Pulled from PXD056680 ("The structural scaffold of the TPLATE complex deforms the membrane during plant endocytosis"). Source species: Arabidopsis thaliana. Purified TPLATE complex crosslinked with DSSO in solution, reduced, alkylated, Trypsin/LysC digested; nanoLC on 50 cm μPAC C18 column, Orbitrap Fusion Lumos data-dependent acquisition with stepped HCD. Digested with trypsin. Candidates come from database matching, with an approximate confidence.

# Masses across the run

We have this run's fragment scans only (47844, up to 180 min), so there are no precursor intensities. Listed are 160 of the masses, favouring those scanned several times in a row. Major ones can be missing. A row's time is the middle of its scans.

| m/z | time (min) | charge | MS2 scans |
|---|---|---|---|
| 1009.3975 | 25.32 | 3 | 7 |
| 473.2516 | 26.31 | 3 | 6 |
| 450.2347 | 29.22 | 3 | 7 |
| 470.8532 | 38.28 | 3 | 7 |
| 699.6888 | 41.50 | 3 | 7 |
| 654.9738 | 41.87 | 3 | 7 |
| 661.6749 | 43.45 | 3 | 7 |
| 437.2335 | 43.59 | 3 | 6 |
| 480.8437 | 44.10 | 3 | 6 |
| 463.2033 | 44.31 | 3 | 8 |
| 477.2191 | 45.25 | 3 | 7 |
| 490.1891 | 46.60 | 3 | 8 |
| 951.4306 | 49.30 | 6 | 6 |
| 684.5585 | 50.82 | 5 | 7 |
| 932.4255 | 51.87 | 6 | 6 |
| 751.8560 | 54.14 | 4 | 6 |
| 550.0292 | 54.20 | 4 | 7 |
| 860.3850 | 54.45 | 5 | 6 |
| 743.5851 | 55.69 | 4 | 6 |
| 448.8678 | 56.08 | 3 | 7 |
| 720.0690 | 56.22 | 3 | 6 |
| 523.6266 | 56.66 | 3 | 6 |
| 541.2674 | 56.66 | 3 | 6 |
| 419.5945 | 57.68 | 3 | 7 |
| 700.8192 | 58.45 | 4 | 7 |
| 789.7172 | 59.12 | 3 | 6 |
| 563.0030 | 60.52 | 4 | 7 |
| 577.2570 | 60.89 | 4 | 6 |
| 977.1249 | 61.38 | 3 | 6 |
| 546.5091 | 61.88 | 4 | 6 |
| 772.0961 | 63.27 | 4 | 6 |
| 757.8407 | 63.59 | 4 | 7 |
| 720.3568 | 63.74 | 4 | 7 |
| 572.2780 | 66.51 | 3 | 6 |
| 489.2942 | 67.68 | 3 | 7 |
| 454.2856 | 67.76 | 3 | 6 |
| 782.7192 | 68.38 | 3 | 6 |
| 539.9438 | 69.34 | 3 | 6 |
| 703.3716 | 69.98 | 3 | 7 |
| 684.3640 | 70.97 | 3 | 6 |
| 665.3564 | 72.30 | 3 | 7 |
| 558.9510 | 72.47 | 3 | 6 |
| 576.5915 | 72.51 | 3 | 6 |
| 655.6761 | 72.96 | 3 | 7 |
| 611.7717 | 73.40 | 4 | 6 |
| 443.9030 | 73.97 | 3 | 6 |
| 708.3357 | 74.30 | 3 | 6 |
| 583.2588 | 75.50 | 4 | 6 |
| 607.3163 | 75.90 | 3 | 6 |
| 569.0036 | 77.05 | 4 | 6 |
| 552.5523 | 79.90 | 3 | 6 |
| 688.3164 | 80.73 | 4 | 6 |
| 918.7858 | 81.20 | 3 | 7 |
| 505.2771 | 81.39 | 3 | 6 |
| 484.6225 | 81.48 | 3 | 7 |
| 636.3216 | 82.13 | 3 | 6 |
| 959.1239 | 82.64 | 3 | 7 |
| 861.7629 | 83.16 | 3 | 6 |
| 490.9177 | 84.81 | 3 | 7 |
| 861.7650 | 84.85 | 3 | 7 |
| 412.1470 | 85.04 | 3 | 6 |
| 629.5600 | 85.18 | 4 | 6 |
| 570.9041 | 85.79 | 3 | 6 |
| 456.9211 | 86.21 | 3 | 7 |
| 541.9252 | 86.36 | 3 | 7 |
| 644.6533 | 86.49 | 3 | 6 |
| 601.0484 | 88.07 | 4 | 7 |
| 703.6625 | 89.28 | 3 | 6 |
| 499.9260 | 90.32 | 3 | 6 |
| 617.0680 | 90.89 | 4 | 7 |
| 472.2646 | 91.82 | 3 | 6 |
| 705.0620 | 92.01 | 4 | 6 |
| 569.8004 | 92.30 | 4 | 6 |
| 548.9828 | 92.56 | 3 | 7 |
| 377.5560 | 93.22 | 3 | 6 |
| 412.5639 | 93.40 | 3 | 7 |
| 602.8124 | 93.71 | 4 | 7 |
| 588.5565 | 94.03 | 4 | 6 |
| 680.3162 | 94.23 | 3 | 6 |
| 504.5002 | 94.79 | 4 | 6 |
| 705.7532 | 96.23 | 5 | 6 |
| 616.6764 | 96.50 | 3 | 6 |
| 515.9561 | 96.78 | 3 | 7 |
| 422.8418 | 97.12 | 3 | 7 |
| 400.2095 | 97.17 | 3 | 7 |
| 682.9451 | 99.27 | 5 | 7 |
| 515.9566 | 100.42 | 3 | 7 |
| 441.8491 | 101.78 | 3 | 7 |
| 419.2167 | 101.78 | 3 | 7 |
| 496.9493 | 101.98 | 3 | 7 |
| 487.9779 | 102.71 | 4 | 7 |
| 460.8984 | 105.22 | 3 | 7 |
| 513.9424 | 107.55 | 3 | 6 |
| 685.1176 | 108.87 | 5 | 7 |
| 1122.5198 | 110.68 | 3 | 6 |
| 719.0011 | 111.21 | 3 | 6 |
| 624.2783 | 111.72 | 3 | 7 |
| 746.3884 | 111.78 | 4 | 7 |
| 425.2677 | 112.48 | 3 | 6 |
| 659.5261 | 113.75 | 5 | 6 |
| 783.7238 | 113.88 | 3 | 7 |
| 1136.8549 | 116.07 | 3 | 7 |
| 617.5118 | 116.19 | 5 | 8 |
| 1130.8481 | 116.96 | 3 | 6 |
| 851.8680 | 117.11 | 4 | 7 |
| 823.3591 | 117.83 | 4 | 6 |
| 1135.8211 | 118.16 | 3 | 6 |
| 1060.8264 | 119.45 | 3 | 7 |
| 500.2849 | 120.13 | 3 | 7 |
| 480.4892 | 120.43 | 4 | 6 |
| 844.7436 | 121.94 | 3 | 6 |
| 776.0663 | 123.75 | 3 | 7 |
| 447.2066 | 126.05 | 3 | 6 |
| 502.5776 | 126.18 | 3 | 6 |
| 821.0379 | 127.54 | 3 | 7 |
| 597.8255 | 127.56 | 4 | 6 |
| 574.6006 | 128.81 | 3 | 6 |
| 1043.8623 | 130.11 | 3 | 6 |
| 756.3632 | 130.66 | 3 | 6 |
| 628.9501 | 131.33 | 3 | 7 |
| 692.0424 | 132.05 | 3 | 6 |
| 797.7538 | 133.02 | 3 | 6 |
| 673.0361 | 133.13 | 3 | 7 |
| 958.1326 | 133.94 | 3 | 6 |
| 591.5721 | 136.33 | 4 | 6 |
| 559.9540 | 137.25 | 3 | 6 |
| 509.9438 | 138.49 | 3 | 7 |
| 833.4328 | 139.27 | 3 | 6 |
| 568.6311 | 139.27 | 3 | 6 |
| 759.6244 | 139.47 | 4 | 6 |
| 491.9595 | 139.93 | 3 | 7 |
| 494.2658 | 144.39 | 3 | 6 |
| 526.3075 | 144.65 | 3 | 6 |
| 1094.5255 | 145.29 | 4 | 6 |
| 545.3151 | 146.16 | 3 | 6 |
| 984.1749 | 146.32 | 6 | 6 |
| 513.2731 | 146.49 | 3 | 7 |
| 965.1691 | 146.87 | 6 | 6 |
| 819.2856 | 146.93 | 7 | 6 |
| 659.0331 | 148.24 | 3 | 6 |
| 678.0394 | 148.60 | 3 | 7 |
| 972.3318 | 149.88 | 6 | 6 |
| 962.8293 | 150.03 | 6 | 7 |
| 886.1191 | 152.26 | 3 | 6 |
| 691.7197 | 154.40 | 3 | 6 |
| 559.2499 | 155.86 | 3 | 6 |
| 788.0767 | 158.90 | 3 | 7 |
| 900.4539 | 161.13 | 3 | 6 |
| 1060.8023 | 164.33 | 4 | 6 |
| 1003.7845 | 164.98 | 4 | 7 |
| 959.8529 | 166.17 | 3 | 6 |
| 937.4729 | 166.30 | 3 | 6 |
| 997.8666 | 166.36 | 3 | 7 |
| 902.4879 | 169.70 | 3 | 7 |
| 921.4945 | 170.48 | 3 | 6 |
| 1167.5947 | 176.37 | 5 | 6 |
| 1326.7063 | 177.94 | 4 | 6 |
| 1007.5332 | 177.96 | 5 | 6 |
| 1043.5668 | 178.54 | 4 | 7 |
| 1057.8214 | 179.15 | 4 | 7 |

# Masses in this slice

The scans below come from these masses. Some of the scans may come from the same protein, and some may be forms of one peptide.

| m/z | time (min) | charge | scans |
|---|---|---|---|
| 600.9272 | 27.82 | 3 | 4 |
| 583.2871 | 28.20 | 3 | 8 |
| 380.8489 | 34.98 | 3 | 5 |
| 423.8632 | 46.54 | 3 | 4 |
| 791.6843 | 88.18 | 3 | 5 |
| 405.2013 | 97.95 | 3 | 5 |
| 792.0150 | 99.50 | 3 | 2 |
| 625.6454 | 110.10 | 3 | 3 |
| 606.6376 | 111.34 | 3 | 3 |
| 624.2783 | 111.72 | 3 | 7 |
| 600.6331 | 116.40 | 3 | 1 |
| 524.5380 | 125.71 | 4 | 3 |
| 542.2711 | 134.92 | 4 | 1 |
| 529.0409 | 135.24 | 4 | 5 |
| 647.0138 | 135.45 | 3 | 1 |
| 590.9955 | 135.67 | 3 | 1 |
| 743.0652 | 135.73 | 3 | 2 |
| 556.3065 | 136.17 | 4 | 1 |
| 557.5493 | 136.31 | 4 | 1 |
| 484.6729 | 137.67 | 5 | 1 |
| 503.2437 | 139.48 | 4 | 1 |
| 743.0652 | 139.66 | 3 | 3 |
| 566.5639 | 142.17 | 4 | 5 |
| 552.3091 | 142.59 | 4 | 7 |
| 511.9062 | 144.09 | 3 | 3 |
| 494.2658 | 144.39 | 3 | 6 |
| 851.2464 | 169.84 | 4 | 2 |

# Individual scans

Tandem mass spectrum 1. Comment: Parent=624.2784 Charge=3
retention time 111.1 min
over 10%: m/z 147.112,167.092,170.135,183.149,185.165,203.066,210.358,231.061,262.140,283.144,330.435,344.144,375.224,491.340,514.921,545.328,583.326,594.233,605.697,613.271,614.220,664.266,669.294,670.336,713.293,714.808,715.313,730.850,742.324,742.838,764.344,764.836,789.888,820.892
Peaks accounted for: y1 at 147.112, a2 at 203.066, b2 at 231.061, y2 at 262.140, b3 at 344.144, y3 at 375.224, y5 at 545.328, y12^2 at 714.808, y12^2 iso1 at 715.313, y13^2 at 764.344
Proposed peptide: DDLVTLC[Carbamidomethyl]ENNVGLLDK with an iron(III) ion in place of three protons (+52.911 Da); the site is not settled
Confidence in the match: 40%

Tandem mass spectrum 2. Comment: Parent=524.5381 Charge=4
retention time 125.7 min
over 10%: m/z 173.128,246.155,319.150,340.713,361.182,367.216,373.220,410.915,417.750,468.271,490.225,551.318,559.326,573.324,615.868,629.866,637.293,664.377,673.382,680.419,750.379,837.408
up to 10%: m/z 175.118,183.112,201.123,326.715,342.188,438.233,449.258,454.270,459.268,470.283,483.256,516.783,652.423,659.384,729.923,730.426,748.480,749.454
Peaks accounted for: internal IS-CO at 173.128, y1 at 175.118, internal IS-H2O at 183.112, internal IS at 201.123, y2 at 246.155, y5^2 at 319.150, b6^2 at 340.713, b3 at 342.188, y3 at 361.182, b8^2 at 417.750, b13^3 at 449.258, b9-H2O^2 at 459.268, b9^2 at 468.271, b4 at 470.283, y4 at 490.225, b10^2 at 516.783, b11^2 at 573.324, b12^2 at 629.866, y5 at 637.293, a6 at 652.423, b13-H2O^2 at 664.377, b13^2 at 673.382, b6 at 680.419, b14^2 at 729.923, b14^2 iso1 at 730.426, y6 at 750.379, y7 at 837.408
Proposed peptide: RGQKPLPGTD[Dehydrated]IISLFEDAR
Confidence in the match: 60%
Not ruled out: RGQKPLPGT[Dehydrated]DIISLFEDAR 25%
Positional isomers that this scan does not fully resolve.

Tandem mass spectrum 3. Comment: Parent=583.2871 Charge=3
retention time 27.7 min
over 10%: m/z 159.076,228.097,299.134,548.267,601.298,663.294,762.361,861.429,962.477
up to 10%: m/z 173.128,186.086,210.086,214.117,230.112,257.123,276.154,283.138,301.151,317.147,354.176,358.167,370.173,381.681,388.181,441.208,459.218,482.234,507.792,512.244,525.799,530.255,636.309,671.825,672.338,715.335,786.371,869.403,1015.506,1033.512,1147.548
Peaks accounted for: b2 at 159.076, internal AN at 186.086, internal AAA at 214.117, b3-H2O at 228.097, internal SAA at 230.112, internal AAN at 257.123, y2 at 276.154, b4-H2O at 299.134, internal SAAA at 301.151, b4 at 317.147, b5-H2O at 370.173, y7^2 at 381.681, b5 at 388.181, b6-H2O at 441.208, b6 at 459.218, b7-H2O at 512.244, b7 at 530.255, y5 at 548.267, b8 at 601.298, y13-H2O^2 at 636.309, y6 at 663.294, y14-H2O^2 at 671.825, b9 at 715.335, y7 at 762.361, b10 at 786.371, y8 at 861.429, b11-H2O at 869.403, y9 at 962.477, y10-H2O at 1015.506, y10 at 1033.512, y11 at 1147.548
Proposed peptide: ASSAAAAANATVVDSNAEK
Confidence in the match: 99%

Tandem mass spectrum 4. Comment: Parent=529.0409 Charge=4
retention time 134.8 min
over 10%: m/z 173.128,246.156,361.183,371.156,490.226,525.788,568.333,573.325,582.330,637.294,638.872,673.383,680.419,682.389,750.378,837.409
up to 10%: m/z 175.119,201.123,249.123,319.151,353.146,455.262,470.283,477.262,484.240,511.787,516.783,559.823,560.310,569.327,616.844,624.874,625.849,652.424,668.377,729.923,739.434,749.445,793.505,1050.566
Peaks accounted for: internal IS-CO at 173.128, y1 at 175.119, internal IS at 201.123, y2 at 246.156, y5^2 at 319.151, y3 at 361.183, internal PGTD at 371.156, b13^3 at 455.262, b4 at 470.283, internal PGTDI at 484.240, y4 at 490.226, b10-H2O^2 at 516.783, b10^2 at 525.788, b11-H2O^2 at 573.325, b11^2 at 582.330, y5 at 637.294, b12^2 at 638.872, a6 at 652.424, b13-H2O^2 at 673.383, b6 at 680.419, b13^2 at 682.389, b14-H2O^2 at 729.923, y6 at 750.378, y7 at 837.409, b10 at 1050.566
Proposed peptide: RGQKPLPGTDIISLFEDAR
Confidence in the match: 99%

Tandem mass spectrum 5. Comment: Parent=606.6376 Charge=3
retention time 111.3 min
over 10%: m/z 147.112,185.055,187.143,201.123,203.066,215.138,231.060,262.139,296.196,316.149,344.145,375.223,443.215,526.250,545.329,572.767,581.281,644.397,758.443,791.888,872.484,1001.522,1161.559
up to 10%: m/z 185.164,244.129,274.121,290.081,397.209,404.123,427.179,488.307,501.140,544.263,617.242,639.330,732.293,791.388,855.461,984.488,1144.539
Peaks accounted for: y1 at 147.112, internal TL-CO at 187.143, internal VT at 201.123, a2 at 203.066, internal TL at 215.138, b2 at 231.060, y2-H2O at 244.129, y2 at 262.139, internal LC[Carbamidomethyl] at 274.121, internal C[Carbamidomethyl]E at 290.081, a3 at 316.149, b3 at 344.145, y3 at 375.223, internal C[Carbamidomethyl]EN at 404.123, b4 at 443.215, y4 at 488.307, b5-H2O at 526.250, b5 at 544.263, y5 at 545.329, y10-NH3^2 at 572.767, y10^2 at 581.281, b6-H2O at 639.330, y6 at 644.397, y7 at 758.443, y8-NH3 at 855.461, y8 at 872.484, y9-NH3 at 984.488, y9 at 1001.522, y10-NH3 at 1144.539, y10 at 1161.559
Proposed peptide: DDLVTLC[Carbamidomethyl]ENNVGLLDK
Confidence in the match: 99%

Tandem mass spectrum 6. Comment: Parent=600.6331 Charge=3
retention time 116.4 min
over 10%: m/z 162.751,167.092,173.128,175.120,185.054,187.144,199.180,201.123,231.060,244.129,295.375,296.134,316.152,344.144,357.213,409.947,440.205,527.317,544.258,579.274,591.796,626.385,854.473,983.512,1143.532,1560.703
Compared with scan 5, the neutral mass is about 18.01 Da lighter. Shared peaks include scan 5's b2, b3 and b5. Moved by the same mass: scan 5's y2 to 244.129, y3 to 357.213, y5 to 527.317, y6 to 626.385, y8 to 854.473.
Peaks accounted for: internal VT-CO at 173.128, internal VT at 201.123, b2 at 231.060, y2 at 244.129, a3 at 316.152, b3 at 344.144, y3 at 357.213, y5 at 527.317, b5 at 544.258, y6 at 626.385, y8 at 854.473, y9 at 983.512, y10 at 1143.532
Proposed peptide: DDLVTLC[Carbamidomethyl]ENNVGLLD[Dehydrated]K
Confidence in the match: 90%

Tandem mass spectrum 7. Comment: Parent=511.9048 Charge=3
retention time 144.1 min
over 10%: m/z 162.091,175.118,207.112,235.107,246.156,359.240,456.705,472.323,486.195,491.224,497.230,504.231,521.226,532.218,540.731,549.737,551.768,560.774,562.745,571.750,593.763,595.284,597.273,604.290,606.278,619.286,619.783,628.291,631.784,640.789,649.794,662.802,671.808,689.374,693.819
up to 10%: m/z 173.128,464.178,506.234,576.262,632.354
Peaks accounted for: y1 at 175.118, a2 at 207.112, b2 at 235.107, y2 at 246.156, y3 at 359.240, y4 at 472.323, y10^2 at 593.763, y5 at 632.354, y6 at 689.374, y12^2 at 693.819
Proposed peptide: FSITETLGC[Carbamidomethyl]ILAR plus an iron(III) ion in place of three protons (+52.911 Da), site not determined
Confidence in the match: 90%

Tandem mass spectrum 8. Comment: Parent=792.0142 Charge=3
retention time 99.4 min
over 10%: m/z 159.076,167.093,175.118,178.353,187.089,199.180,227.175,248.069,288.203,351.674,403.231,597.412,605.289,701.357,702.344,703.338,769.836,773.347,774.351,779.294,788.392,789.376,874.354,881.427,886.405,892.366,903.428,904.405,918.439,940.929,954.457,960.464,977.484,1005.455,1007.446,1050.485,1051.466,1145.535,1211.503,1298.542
Peaks accounted for: internal AS at 159.076, y1 at 175.118, a2 at 199.180, b2 at 227.175, internal C[Carbamidomethyl]S at 248.069, y2 at 288.203, y6^2 at 351.674, y3 at 403.231, y5 at 605.289, y6 at 702.344, y7 at 789.376, b8-H2O at 874.354, y8-H2O at 886.405, b8 at 892.366, y8 at 904.405, b9 at 1005.455, y9 at 1051.466, y10 at 1211.503, y11 at 1298.542
Proposed peptide: LISDC[Carbamidomethyl]SSEIASC[Carbamidomethyl]FDSPSDN[Deamidated]LR
Confidence in the match: 99%

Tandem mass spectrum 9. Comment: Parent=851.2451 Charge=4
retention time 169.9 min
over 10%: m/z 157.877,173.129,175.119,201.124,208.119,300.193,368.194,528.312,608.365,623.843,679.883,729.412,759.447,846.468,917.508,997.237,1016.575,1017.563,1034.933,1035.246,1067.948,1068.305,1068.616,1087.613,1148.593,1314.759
Peaks accounted for: a2 at 173.129, y1 at 175.119, b2 at 201.124, b3 at 300.193, y12^2 at 608.365, y7 at 759.447, y8 at 846.468, y9 at 917.508, y28^3 at 997.237, y10 at 1016.575, y29^3 at 1034.933, y30^3 at 1067.948, y11 at 1087.613
Proposed peptide: SLVLPVETFRATVFPLVFAVKAVASGSVEVIR
Confidence in the match: 90%

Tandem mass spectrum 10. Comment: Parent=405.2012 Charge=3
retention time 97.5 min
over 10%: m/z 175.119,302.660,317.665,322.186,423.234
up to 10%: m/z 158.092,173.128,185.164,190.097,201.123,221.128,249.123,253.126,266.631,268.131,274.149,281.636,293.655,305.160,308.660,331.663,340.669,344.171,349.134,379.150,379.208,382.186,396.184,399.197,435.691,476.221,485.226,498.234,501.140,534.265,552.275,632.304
Peaks accounted for: y1-NH3 at 158.092, a2 at 173.128, y1 at 175.119, b2 at 201.123, y2-NH3 at 305.160, y2 at 322.186, p-H2O^3 at 399.197, y3 at 423.234, y8-H2O^2 at 498.234
Proposed peptide: SLVLPVETFR with an iron(III) ion in place of three protons (+52.911 Da); the site is not settled
Confidence in the match: 25%

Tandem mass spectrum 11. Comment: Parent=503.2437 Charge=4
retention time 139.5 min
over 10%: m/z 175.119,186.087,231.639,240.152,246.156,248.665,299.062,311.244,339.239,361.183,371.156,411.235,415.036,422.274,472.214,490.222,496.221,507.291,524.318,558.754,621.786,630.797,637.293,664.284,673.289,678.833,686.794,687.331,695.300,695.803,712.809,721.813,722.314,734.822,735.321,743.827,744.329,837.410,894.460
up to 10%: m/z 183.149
Peaks accounted for: none
Proposed peptide: no confident match

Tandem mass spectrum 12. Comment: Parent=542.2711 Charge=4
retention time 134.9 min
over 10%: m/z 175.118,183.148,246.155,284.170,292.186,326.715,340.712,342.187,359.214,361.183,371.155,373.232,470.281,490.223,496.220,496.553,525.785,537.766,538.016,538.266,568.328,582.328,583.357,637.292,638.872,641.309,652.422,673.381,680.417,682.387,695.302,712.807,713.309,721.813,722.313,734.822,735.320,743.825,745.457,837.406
Peaks accounted for: none
Proposed peptide: unassigned

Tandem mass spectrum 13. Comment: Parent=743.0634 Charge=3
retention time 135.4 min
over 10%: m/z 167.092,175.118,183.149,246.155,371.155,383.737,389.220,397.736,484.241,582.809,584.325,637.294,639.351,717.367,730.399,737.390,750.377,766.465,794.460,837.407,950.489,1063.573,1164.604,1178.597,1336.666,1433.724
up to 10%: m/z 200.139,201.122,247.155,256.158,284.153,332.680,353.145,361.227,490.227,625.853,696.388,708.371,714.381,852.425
Compared with scan 4, the neutral mass is about 114.03 Da heavier. The peaks in common include scan 4's y1, y2, y4, y5, y6 and y7. Moved by the same mass, divided by the ion's charge: scan 4's b4 to 584.325, b6 to 794.460, b10 to 1164.604, b10^2 to 582.809, b11^2 to 639.351.
Peaks accounted for: y1 at 175.118, internal IS at 201.122, y2 at 246.155, b4-NH3^2 at 284.153, b5-NH3^2 at 332.680, internal PGTD at 371.155, b6-NH3^2 at 389.220, b6^2 at 397.736, internal PGTDI at 484.241, y4 at 490.227, b10^2 at 582.809, b4 at 584.325, y5 at 637.294, b11^2 at 639.351, y13-H2O^2 at 708.371, y13^2 at 717.367, b13-H2O^2 at 730.399, p-NH3^3 at 737.390, y6 at 750.377, b6 at 794.460, y7 at 837.407, y8 at 950.489, y9 at 1063.573, b10 at 1164.604, y10 at 1178.597, y12 at 1336.666, y13 at 1433.724
Proposed peptide: RGQK[Glutaryl]PLPGTDIISLFEDAR
Confidence in the match: 75%

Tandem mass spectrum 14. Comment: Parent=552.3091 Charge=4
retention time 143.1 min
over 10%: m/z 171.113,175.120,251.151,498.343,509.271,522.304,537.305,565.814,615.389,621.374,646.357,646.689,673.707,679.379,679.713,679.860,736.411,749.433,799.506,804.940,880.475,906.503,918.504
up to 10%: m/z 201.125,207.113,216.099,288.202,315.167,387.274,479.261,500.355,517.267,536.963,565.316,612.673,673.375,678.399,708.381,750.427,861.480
Peaks accounted for: b2 at 171.113, y1 at 175.120, internal VT at 201.125, internal TN at 216.099, internal LH at 251.151, internal VTN at 315.167, internal HLLD at 479.261, y8^2 at 509.271, y4 at 522.304, y13^3 at 536.963, y9^2 at 565.814, y15^3 at 612.673, y5 at 621.374, y16^3 at 646.357, y16^3 iso1 at 646.689, y17^3 at 679.379, y17^3 iso1 at 679.713, y12^2 at 736.411, y6 at 749.433, y13^2 at 804.940, y14^2 at 861.480, y7 at 880.475, y15^2 at 918.504
Proposed peptide: AVVTNLHLLDLHMQVSLFR
Confidence in the match: 99%

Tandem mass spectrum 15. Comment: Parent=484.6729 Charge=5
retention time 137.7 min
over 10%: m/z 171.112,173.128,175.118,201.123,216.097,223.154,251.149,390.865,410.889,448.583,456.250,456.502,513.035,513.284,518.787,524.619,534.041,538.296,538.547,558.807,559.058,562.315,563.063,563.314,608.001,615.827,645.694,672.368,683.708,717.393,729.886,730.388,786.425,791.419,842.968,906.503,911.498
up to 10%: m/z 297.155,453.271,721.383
Compared with scan 14, this peptide measures about 213.12 Da heavier. Recurring here: scan 14's b2 and y1. Shifted by that mass, divided by the ion's charge: scan 14's y8^2 to 615.827 (y9^2 here), y9^2 to 672.368 (y10^2 here), y12^2 to 842.968 (y13^2 here), y13^2 to 911.498 (y14^2 here), y13^3 to 608.001 (y14^3 here).
Peaks accounted for: b2 at 171.112, internal VT-CO at 173.128, y1 at 175.118, internal VT at 201.123, internal TN at 216.097, internal LH-CO at 223.154, internal LH at 251.149, y9^3 at 410.889, y10^3 at 448.583, y7^2 at 453.271, y8^2 at 518.787, y12^3 at 524.619, y13^3 at 562.315, y14^3 at 608.001, y9^2 at 615.827, y15^3 at 645.694, y10^2 at 672.368, y16^3 at 683.708, y17^3 at 717.393, y11^2 at 729.886, y11^2 iso1 at 730.388, y12^2 at 786.425, y13^2 at 842.968, y14^2 at 911.498
Proposed peptide: AVVTNLHLLDLH[Carbamidomethyl]MQVSLFRR
Confidence in the match: 75%

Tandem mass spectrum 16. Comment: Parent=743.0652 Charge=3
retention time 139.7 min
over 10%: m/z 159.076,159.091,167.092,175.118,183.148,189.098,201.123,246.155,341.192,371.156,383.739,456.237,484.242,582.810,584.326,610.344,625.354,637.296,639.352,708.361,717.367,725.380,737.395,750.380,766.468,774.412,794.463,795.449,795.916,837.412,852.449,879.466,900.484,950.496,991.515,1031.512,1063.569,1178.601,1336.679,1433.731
Peaks accounted for: internal GT at 159.076, y1 at 175.118, internal IS at 201.123, y2 at 246.155, b5^2 at 341.192, internal PGTD at 371.156, internal PGTDI at 484.242, b10^2 at 582.810, b4 at 584.326, y5 at 637.296, b11^2 at 639.352, y13-H2O^2 at 708.361, y13^2 at 717.367, p-NH3^3 at 737.395, y6 at 750.380, b6 at 794.463, y7 at 837.412, y8 at 950.496, b17^2 at 991.515, y9 at 1063.569, y10 at 1178.601, y12 at 1336.679, y13 at 1433.731
Proposed peptide: RGQK[Glutaryl]PLPGTDIISLFEDAR
Confidence in the match: 40%

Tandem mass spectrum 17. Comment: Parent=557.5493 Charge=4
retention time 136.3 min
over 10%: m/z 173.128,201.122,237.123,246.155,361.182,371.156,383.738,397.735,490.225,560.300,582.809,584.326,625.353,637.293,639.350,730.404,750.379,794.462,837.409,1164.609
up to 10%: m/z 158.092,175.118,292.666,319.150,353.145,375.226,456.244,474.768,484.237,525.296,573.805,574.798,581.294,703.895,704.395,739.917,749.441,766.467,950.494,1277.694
Compared with scan 4, the neutral mass is about 114.03 Da heavier. Recurring here: scan 4's y1, y2, y3, y4, y5, y5^2, y6 and y7. Shifted by that mass, divided by the ion's charge: scan 4's b4 to 584.326, b6 to 794.462, b10 to 1164.609, b10^2 to 582.809, b11^2 to 639.350.
Peaks accounted for: y1-NH3 at 158.092, internal IS-CO at 173.128, y1 at 175.118, internal IS at 201.122, y2 at 246.155, b4^2 at 292.666, y5^2 at 319.150, y3 at 361.182, internal PGTD at 371.156, b6^2 at 397.735, b8^2 at 474.768, y4 at 490.225, b9^2 at 525.296, b10-H2O^2 at 573.805, y10-NH3^2 at 581.294, b10^2 at 582.809, b4 at 584.326, y5 at 637.293, b11^2 at 639.350, b13-H2O^2 at 730.404, y6 at 750.379, b6 at 794.462, y7 at 837.409, y8 at 950.494, b10 at 1164.609, b11 at 1277.694
Proposed peptide: RGQK[Glutaryl]PLPGTDIISLFEDAR
Confidence in the match: 80%

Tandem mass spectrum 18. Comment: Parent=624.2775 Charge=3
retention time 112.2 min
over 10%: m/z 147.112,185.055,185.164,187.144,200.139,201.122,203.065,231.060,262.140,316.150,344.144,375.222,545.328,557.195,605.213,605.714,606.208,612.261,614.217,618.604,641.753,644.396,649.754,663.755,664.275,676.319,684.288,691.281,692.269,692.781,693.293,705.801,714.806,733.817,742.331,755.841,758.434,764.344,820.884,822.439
Relative to scan 5, this peptide measures about 52.92 Da heavier. Recurring here: that scan's b2, b3, y1, y2, y3, y5, y6 and y7.
Peaks accounted for: y1 at 147.112, internal VT at 201.122, a2 at 203.065, b2 at 231.060, y2 at 262.140, a3 at 316.150, b3 at 344.144, y3 at 375.222, y5 at 545.328, p-NH3^3 at 618.604, y6 at 644.396, y11^2 at 664.275, y12-H2O^2 at 705.801, y12^2 at 714.806, y7 at 758.434, y13^2 at 764.344, y14^2 at 820.884
Proposed peptide: DDLVTLC[Carbamidomethyl]ENNVGLLDK, carrying an iron(III) ion in place of three protons (+52.911 Da) at an undetermined site
Confidence in the match: 90%

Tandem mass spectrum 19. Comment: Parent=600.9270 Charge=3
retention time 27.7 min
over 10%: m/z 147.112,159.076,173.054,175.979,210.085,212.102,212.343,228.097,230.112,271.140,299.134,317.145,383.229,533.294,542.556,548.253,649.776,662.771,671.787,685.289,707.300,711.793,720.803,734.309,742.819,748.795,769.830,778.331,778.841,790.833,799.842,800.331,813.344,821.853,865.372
Peaks accounted for: y1 at 147.112, b2 at 159.076, b3-H2O at 228.097, b4-H2O at 299.134, b4 at 317.145, y13-H2O^2 at 662.771, y13^2 at 671.787, y14^2 at 707.300, y15-NH3^2 at 734.309, y15^2 at 742.819, y16-NH3^2 at 769.830, y16^2 at 778.331, y17-NH3^2 at 813.344, y17^2 at 821.853, y18^2 at 865.372
Proposed peptide: ASSAAAAANATVVDSNAEK, carrying an iron(III) ion in place of three protons (+52.911 Da) at an undetermined site
Confidence in the match: 40%

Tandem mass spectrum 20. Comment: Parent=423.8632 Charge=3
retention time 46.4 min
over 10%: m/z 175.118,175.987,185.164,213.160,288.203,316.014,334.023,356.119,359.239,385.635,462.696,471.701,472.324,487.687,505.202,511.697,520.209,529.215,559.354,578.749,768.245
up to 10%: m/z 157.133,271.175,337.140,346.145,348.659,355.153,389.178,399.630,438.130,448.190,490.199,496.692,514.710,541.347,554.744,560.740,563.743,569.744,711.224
Peaks accounted for: y1 at 175.118, a2 at 185.164, b2 at 213.160, y2-NH3 at 271.175, y2 at 288.203, y3 at 359.239, y8-H2O^2 at 462.696, y8^2 at 471.701, y4 at 472.324, y9-H2O^2 at 520.209, y9^2 at 529.215, y5-H2O at 541.347, y5 at 559.354, y10-H2O^2 at 569.744, y10^2 at 578.749, b6 at 711.224
Proposed peptide: LVDSENSLAIR with an iron(III) ion in place of three protons (+52.911 Da) (unlocalised)
Confidence in the match: 90%

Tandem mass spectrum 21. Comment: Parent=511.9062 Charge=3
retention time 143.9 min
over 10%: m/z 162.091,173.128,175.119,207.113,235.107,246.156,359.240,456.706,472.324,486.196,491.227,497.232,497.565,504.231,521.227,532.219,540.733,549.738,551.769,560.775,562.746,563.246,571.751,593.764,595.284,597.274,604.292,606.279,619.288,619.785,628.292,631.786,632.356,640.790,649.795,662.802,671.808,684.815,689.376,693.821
The same precursor as scan 7 and at about the same time. Recurring here: that scan's y1, y2, y3, y4, y5, y6, y10^2 and y12^2.
Peaks accounted for: y1 at 175.119, a2 at 207.113, b2 at 235.107, y2 at 246.156, y3 at 359.240, y4 at 472.324, y10^2 at 593.764, y5 at 632.356, y12-H2O^2 at 684.815, y6 at 689.376, y12^2 at 693.821
Proposed peptide: FSITETLGC[Carbamidomethyl]ILAR with an iron(III) ion in place of three protons (+52.911 Da); the site is not settled
Confidence in the match: 90%

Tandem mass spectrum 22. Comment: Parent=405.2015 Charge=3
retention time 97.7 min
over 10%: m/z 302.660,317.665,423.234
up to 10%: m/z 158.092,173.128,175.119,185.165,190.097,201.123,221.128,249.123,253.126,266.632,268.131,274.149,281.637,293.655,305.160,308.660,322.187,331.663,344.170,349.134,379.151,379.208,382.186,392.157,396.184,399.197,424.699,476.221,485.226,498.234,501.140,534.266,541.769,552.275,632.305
Peaks accounted for: none
Proposed peptide: none found

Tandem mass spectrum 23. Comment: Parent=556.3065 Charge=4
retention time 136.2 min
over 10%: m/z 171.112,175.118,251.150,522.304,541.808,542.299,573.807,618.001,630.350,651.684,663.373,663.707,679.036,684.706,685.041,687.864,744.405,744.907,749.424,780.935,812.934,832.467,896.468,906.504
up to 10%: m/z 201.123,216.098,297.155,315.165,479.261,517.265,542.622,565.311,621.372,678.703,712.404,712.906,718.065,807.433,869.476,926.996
Relative to scan 14, the neutral mass is about 15.99 Da heavier. Recurring here: scan 14's b2, y1, y4, y5 and y6. Shifted by that mass, divided by the ion's charge: scan 14's y7 to 896.468, y8^2 to 517.265, y9^2 to 573.807, y12^2 to 744.405, y13^2 to 812.934.
Peaks accounted for: b2 at 171.112, y1 at 175.118, internal VT at 201.123, internal TN at 216.098, internal LH at 251.150, internal VTN-H2O at 297.155, internal VTN at 315.165, internal HLLD at 479.261, y8^2 at 517.265, y4 at 522.304, y9-CH4SO^2 at 541.808, y9^2 at 573.807, y15^3 at 618.001, y5 at 621.372, y16^3 at 651.684, y17^3 at 684.706, y17^3 iso1 at 685.041, y11^2 at 687.864, y12-CH4SO^2 at 712.404, y12-CH4SO^2 iso1 at 712.906, y12^2 at 744.405, y12^2 iso1 at 744.907, y6 at 749.424, y13-CH4SO^2 at 780.935, y13^2 at 812.934, y7-CH4SO at 832.467, y14^2 at 869.476, y7 at 896.468
Proposed peptide: AVVTNLHLLDLHM[Oxidation]QVSLFR
Confidence in the match: 99%

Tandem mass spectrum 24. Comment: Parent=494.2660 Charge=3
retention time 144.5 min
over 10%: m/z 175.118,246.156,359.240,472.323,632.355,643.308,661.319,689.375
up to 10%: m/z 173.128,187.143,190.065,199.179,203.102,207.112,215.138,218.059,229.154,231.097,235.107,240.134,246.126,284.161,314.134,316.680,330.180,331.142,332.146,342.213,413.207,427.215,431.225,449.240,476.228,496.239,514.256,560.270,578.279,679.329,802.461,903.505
Against scan 7, this peptide measures about 52.92 Da lighter. The peaks in common include that scan's b2, y1, y2, y3, y4, y5 and y6.
Peaks accounted for: y1 at 175.118, internal IT-CO at 187.143, internal GC[Carbamidomethyl]-CO at 190.065, internal TE-CO at 203.102, a2 at 207.112, internal IT at 215.138, internal GC[Carbamidomethyl] at 218.059, internal TE at 231.097, b2 at 235.107, y2 at 246.156, internal TET-H2O at 314.134, y5^2 at 316.680, b3-H2O at 330.180, internal LGC[Carbamidomethyl] at 331.142, internal TET at 332.146, y3-NH3 at 342.213, y3 at 359.240, b4-H2O at 431.225, b4 at 449.240, y4 at 472.323, b5-H2O at 560.270, b5 at 578.279, y5 at 632.355, b6-H2O at 661.319, b6 at 679.329, y6 at 689.375, y7 at 802.461, y8 at 903.505
Proposed peptide: FSITETLGC[Carbamidomethyl]ILAR
Confidence in the match: 99%

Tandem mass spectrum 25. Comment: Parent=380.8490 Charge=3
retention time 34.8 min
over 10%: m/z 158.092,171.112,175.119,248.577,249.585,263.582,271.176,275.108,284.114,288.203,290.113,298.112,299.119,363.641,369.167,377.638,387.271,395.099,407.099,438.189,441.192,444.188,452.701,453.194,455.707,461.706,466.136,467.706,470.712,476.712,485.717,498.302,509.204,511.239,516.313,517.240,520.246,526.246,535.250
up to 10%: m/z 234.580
Peaks accounted for: y1-NH3 at 158.092, b2 at 171.112, y1 at 175.119, y2-NH3 at 271.176, y2 at 288.203, y3 at 387.271, y8-H2O^2 at 441.192, y9^2 at 485.717, y10^2 at 535.250
Proposed peptide: AVASGSVEVIR plus an iron(III) ion in place of three protons (+52.911 Da), site not determined
Confidence in the match: 90%

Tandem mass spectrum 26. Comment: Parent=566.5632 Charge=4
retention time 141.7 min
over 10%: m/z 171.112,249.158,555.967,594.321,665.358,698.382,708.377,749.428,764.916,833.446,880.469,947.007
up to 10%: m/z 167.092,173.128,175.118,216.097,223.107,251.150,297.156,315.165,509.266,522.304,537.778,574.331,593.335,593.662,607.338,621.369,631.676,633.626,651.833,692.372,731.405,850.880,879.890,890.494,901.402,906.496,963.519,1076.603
Relative to scan 14, this peptide measures about 57.02 Da heavier. The peaks in common include scan 14's b2, y1, y4, y5, y6 and y7. Moved by the same mass, divided by the ion's charge: that scan's y8^2 to 537.778, y9^2 to 594.321, y12^2 to 764.916, y13^2 to 833.446, y13^3 to 555.967.
Peaks accounted for: b2 at 171.112, y1 at 175.118, internal TN at 216.097, internal LH at 251.150, internal VTN-H2O at 297.156, internal VTN at 315.165, y4 at 522.304, y8^2 at 537.778, y13^3 at 555.967, y14^3 at 593.662, y9^2 at 594.321, y5 at 621.369, y15^3 at 631.676, y10^2 at 651.833, y16^3 at 665.358, y17^3 at 698.382, y11^2 at 708.377, y18^3 at 731.405, y6 at 749.428, y12^2 at 764.916, y13^2 at 833.446, y7 at 880.469, y15^2 at 947.007, b10 at 1076.603
Proposed peptide: AVVTNLHLLDLH[Carbamidomethyl]MQVSLFR
Confidence in the match: 75%

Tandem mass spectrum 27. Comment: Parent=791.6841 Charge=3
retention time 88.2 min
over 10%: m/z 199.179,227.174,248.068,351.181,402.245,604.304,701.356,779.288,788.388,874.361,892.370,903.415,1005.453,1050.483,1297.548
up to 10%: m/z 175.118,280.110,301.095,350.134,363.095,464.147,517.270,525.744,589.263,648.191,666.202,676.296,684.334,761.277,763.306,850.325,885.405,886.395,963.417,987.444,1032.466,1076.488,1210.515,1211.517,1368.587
Against scan 8, the neutral mass is about 0.99 Da lighter. Shared peaks include scan 8's b2, b8, b9 and y1. Shifted by that mass, divided by the ion's charge: scan 8's y3 to 402.245, y5 to 604.304, y6 to 701.356, y6^2 to 351.181, y7 to 788.388.
Peaks accounted for: y1 at 175.118, a2 at 199.179, b2 at 227.174, internal C[Carbamidomethyl]S at 248.068, internal FDS at 350.134, y6^2 at 351.181, internal SDC[Carbamidomethyl] at 363.095, y3 at 402.245, internal C[Carbamidomethyl]SSE at 464.147, y4 at 517.270, y9^2 at 525.744, b5 at 589.263, y5 at 604.304, b6 at 676.296, y6-NH3 at 684.334, y6 at 701.356, y7 at 788.388, b8-H2O at 874.361, y8-H2O at 885.405, y8-NH3 at 886.395, b8 at 892.370, y8 at 903.415, b9-H2O at 987.444, b9 at 1005.453, y9-H2O at 1032.466, y9 at 1050.483, b10 at 1076.488, y10 at 1210.515, y10 iso1 at 1211.517, y11 at 1297.548, y12 at 1368.587
Proposed peptide: LISDC[Carbamidomethyl]SSEIASC[Carbamidomethyl]FDSPSDNLR
Confidence in the match: 99%

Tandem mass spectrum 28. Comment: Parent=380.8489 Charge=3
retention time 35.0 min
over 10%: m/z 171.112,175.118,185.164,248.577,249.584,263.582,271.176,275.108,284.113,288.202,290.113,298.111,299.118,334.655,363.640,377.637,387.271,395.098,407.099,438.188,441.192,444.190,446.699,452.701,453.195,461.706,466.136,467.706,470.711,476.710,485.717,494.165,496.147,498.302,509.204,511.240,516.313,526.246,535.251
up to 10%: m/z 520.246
Same precursor as scan 25 and at about the same time. The peaks in common include scan 25's b2, y1, y2, y3, y9^2 and y10^2.
Peaks accounted for: b2 at 171.112, y1 at 175.118, y2-NH3 at 271.176, y2 at 288.202, y5^2 at 334.655, y3 at 387.271, y8-H2O^2 at 441.192, y9-H2O^2 at 476.710, y9^2 at 485.717, y10-H2O^2 at 526.246, y10^2 at 535.251
Proposed peptide: AVASGSVEVIR + an iron(III) ion in place of three protons (+52.911 Da) (site open)
Confidence in the match: 90%

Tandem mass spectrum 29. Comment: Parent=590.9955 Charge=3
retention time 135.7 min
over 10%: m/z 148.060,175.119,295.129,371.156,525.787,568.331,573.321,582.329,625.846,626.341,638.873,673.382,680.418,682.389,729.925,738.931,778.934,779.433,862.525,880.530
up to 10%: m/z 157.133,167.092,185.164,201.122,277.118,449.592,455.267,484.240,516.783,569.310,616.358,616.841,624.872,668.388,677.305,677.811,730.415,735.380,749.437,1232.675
Compared with scan 4, this peptide measures about 342.17 Da lighter. Recurring here: scan 4's b6, b10^2, b11^2, b12^2 and b13^2. Shifted by that mass: that scan's y4 to 148.060 (y1 here), y5 to 295.129 (y2 here).
Peaks accounted for: y1 at 148.060, internal IS at 201.122, y2-H2O at 277.118, y2 at 295.129, internal PGTD at 371.156, internal PGTDI at 484.240, b10-H2O^2 at 516.783, b10^2 at 525.787, b11-H2O^2 at 573.321, b11^2 at 582.329, b12^2 at 638.873, b13-H2O^2 at 673.382, b6 at 680.418, b13^2 at 682.389, b14-H2O^2 at 729.925, b14-NH3^2 at 730.415, b14^2 at 738.931, y14^2 at 779.433
Proposed peptide: RGQKPLPGTDIISLFE
Confidence in the match: 99%

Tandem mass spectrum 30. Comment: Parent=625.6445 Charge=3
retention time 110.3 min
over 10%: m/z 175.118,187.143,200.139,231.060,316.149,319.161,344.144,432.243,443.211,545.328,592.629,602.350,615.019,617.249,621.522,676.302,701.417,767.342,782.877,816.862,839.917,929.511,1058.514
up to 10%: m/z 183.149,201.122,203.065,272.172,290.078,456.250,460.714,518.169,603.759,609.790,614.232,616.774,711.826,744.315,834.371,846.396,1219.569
Relative to scan 5, this peptide measures about 57.02 Da heavier. Shared peaks include that scan's b2, b3 and b4. Shifted by that mass: scan 5's y2 to 319.161, y3 to 432.243, y4 to 545.328, y5 to 602.350, y6 to 701.417.
Peaks accounted for: internal VT at 201.122, a2 at 203.065, b2 at 231.060, internal C[Carbamidomethyl]E at 290.078, a3 at 316.149, y2 at 319.161, b3 at 344.144, y3 at 432.243, b4 at 443.211, y8-H2O^2 at 456.250, y4 at 545.328, y5 at 602.350, y10^2 at 609.790, y6 at 701.417, y8 at 929.511
Proposed peptide: DDLVTLC[Carbamidomethyl]ENNVGLLD[Carbamidomethyl]K
Confidence in the match: 70%

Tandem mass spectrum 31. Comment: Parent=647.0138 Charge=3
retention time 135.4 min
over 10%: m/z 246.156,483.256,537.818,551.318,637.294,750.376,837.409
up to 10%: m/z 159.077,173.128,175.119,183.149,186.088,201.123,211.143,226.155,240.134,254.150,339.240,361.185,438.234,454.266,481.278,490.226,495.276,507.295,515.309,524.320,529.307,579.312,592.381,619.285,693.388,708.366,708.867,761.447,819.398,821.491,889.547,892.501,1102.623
Compared with scan 4, this peptide measures about 174.11 Da lighter. Shared peaks include that scan's y1, y2, y3, y4, y5, y6 and y7. Shifted by that mass, divided by the ion's charge: scan 4's b11^2 to 495.276 (b10^2 here).
Peaks accounted for: internal GT at 159.077, internal IS-CO at 173.128, y1 at 175.119, internal PL-CO at 183.149, b2 at 186.088, internal IS at 201.123, internal PL at 211.143, internal KP at 226.155, y2 at 246.156, b5-NH3^2 at 254.150, internal KPL at 339.240, y3 at 361.185, y4 at 490.226, b10^2 at 495.276, b5-NH3 at 507.295, b5 at 524.320, internal PGTD[Dehydrated]II at 579.312, y5-H2O at 619.285, y5 at 637.294, y13^2 at 708.366, y13^2 iso1 at 708.867, y6 at 750.376, y7-H2O at 819.398, y7 at 837.409, b11 at 1102.623
Proposed peptide: GQKPLPGTD[Dehydrated]IISLFEDAR
Confidence in the match: 60%
Not ruled out: GQKPLPGT[Dehydrated]DIISLFEDAR 25%
Positional isomers that this scan does not fully resolve.

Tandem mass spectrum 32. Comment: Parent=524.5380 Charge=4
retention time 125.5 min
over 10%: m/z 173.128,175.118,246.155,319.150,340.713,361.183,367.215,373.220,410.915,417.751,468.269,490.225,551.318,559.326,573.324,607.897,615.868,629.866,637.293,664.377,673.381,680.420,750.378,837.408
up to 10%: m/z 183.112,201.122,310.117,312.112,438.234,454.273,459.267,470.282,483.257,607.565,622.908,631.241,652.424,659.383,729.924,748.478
Against scan 4, this peptide measures about 18.01 Da lighter. Recurring here: scan 4's y1, y2, y3, y4, y5, y5^2, y6 and y7. Shifted by that mass, divided by the ion's charge: that scan's b11^2 to 573.324, b12^2 to 629.866, b13^2 to 673.381.
Peaks accounted for: internal IS-CO at 173.128, y1 at 175.118, internal IS-H2O at 183.112, internal IS at 201.122, y2 at 246.155, y5^2 at 319.150, b6^2 at 340.713, y3 at 361.183, b8^2 at 417.751, b9-H2O^2 at 459.267, b9^2 at 468.269, b4 at 470.282, y4 at 490.225, b11^2 at 573.324, b12^2 at 629.866, y5 at 637.293, a6 at 652.424, b13-H2O^2 at 664.377, b13^2 at 673.381, b6 at 680.420, b14^2 at 729.924, y6 at 750.378, y7 at 837.408
Proposed peptide: RGQKPLPGTD[Dehydrated]IISLFEDAR
Confidence in the match: 60%
Not ruled out: RGQKPLPGT[Dehydrated]DIISLFEDAR 30%
Positional isomers that this scan does not fully resolve.

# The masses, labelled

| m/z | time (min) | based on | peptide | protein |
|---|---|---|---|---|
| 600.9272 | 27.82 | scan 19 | ASSAAAAANATVVDSNAEK + an iron(III) ion in place of three protons (+52.911 Da) (site open) (only a guess) | TPLATE, if the peptide is right |
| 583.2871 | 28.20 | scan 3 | ASSAAAAANATVVDSNAEK | TPLATE |
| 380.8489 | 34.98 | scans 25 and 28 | AVASGSVEVIR + an iron(III) ion in place of three protons (+52.911 Da) (site open) | TPLATE |
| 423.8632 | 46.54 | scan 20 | LVDSENSLAIR with an iron(III) ion in place of three protons (+52.911 Da); the site is not settled | TPLATE |
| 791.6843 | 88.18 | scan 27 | LISDC[Carbamidomethyl]SSEIASC[Carbamidomethyl]FDSPSDNLR | TPLATE |
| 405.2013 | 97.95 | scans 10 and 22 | SLVLPVETFR + an iron(III) ion in place of three protons (+52.911 Da) (site open) (only a guess) | TPLATE, if the peptide is right |
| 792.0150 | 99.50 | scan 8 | LISDC[Carbamidomethyl]SSEIASC[Carbamidomethyl]FDSPSDN[Deamidated]LR | TPLATE |
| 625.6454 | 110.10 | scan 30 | DDLVTLC[Carbamidomethyl]ENNVGLLD[Carbamidomethyl]K (uncertain) | TPLATE, if the peptide is right |
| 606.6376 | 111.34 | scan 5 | DDLVTLC[Carbamidomethyl]ENNVGLLDK | TPLATE |
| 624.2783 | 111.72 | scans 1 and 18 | DDLVTLC[Carbamidomethyl]ENNVGLLDK, carrying an iron(III) ion in place of three protons (+52.911 Da) at an undetermined site | TPLATE |
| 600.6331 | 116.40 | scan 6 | DDLVTLC[Carbamidomethyl]ENNVGLLD[Dehydrated]K | TPLATE |
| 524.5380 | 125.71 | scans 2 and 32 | RGQKPLPGTD[Dehydrated]IISLFEDAR (site uncertain) | TPLATE |
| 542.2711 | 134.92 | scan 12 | unlabelled | - |
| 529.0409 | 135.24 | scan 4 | RGQKPLPGTDIISLFEDAR | TPLATE |
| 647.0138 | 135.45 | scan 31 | GQKPLPGTD[Dehydrated]IISLFEDAR (site uncertain) | TPLATE |
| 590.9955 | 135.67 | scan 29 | RGQKPLPGTDIISLFE | TPLATE |
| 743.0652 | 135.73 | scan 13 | RGQK[Glutaryl]PLPGTDIISLFEDAR (uncertain) | TPLATE, if the peptide is right |
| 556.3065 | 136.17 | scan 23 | AVVTNLHLLDLHM[Oxidation]QVSLFR | TPLATE |
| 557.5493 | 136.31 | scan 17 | RGQK[Glutaryl]PLPGTDIISLFEDAR (uncertain) | TPLATE, if the peptide is right |
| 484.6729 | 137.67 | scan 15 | AVVTNLHLLDLH[Carbamidomethyl]MQVSLFRR (uncertain) | TPLATE, if the peptide is right |
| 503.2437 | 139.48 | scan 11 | unlabelled | - |
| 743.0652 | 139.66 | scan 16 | RGQK[Glutaryl]PLPGTDIISLFEDAR (only a guess) | TPLATE, if the peptide is right |
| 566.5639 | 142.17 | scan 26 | AVVTNLHLLDLH[Carbamidomethyl]MQVSLFR (uncertain) | TPLATE, if the peptide is right |
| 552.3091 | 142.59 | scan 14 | AVVTNLHLLDLHMQVSLFR | TPLATE |
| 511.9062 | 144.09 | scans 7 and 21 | FSITETLGC[Carbamidomethyl]ILAR + an iron(III) ion in place of three protons (+52.911 Da) (site open) | TPLATE |
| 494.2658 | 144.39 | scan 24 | FSITETLGC[Carbamidomethyl]ILAR | TPLATE |
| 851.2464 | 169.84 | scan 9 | SLVLPVETFRATVFPLVFAVKAVASGSVEVIR | TPLATE |

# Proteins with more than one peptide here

- Scans 2, 3, 4, 5, 6, 7, 8, 9, 14, 18, 20, 21, 23, 24, 25, 27, 28, 29, 31 and 32: 11 peptides of Protein TPLATE (TPLATE, F4J8D3). These scans cover residues 112-161, 208-218, 240-271, 276-294, 365-383 and 422-440 of its 1176 residues. Scans 1, 10, 13, 15, 16, 17, 19, 26 and 30 may belong here too.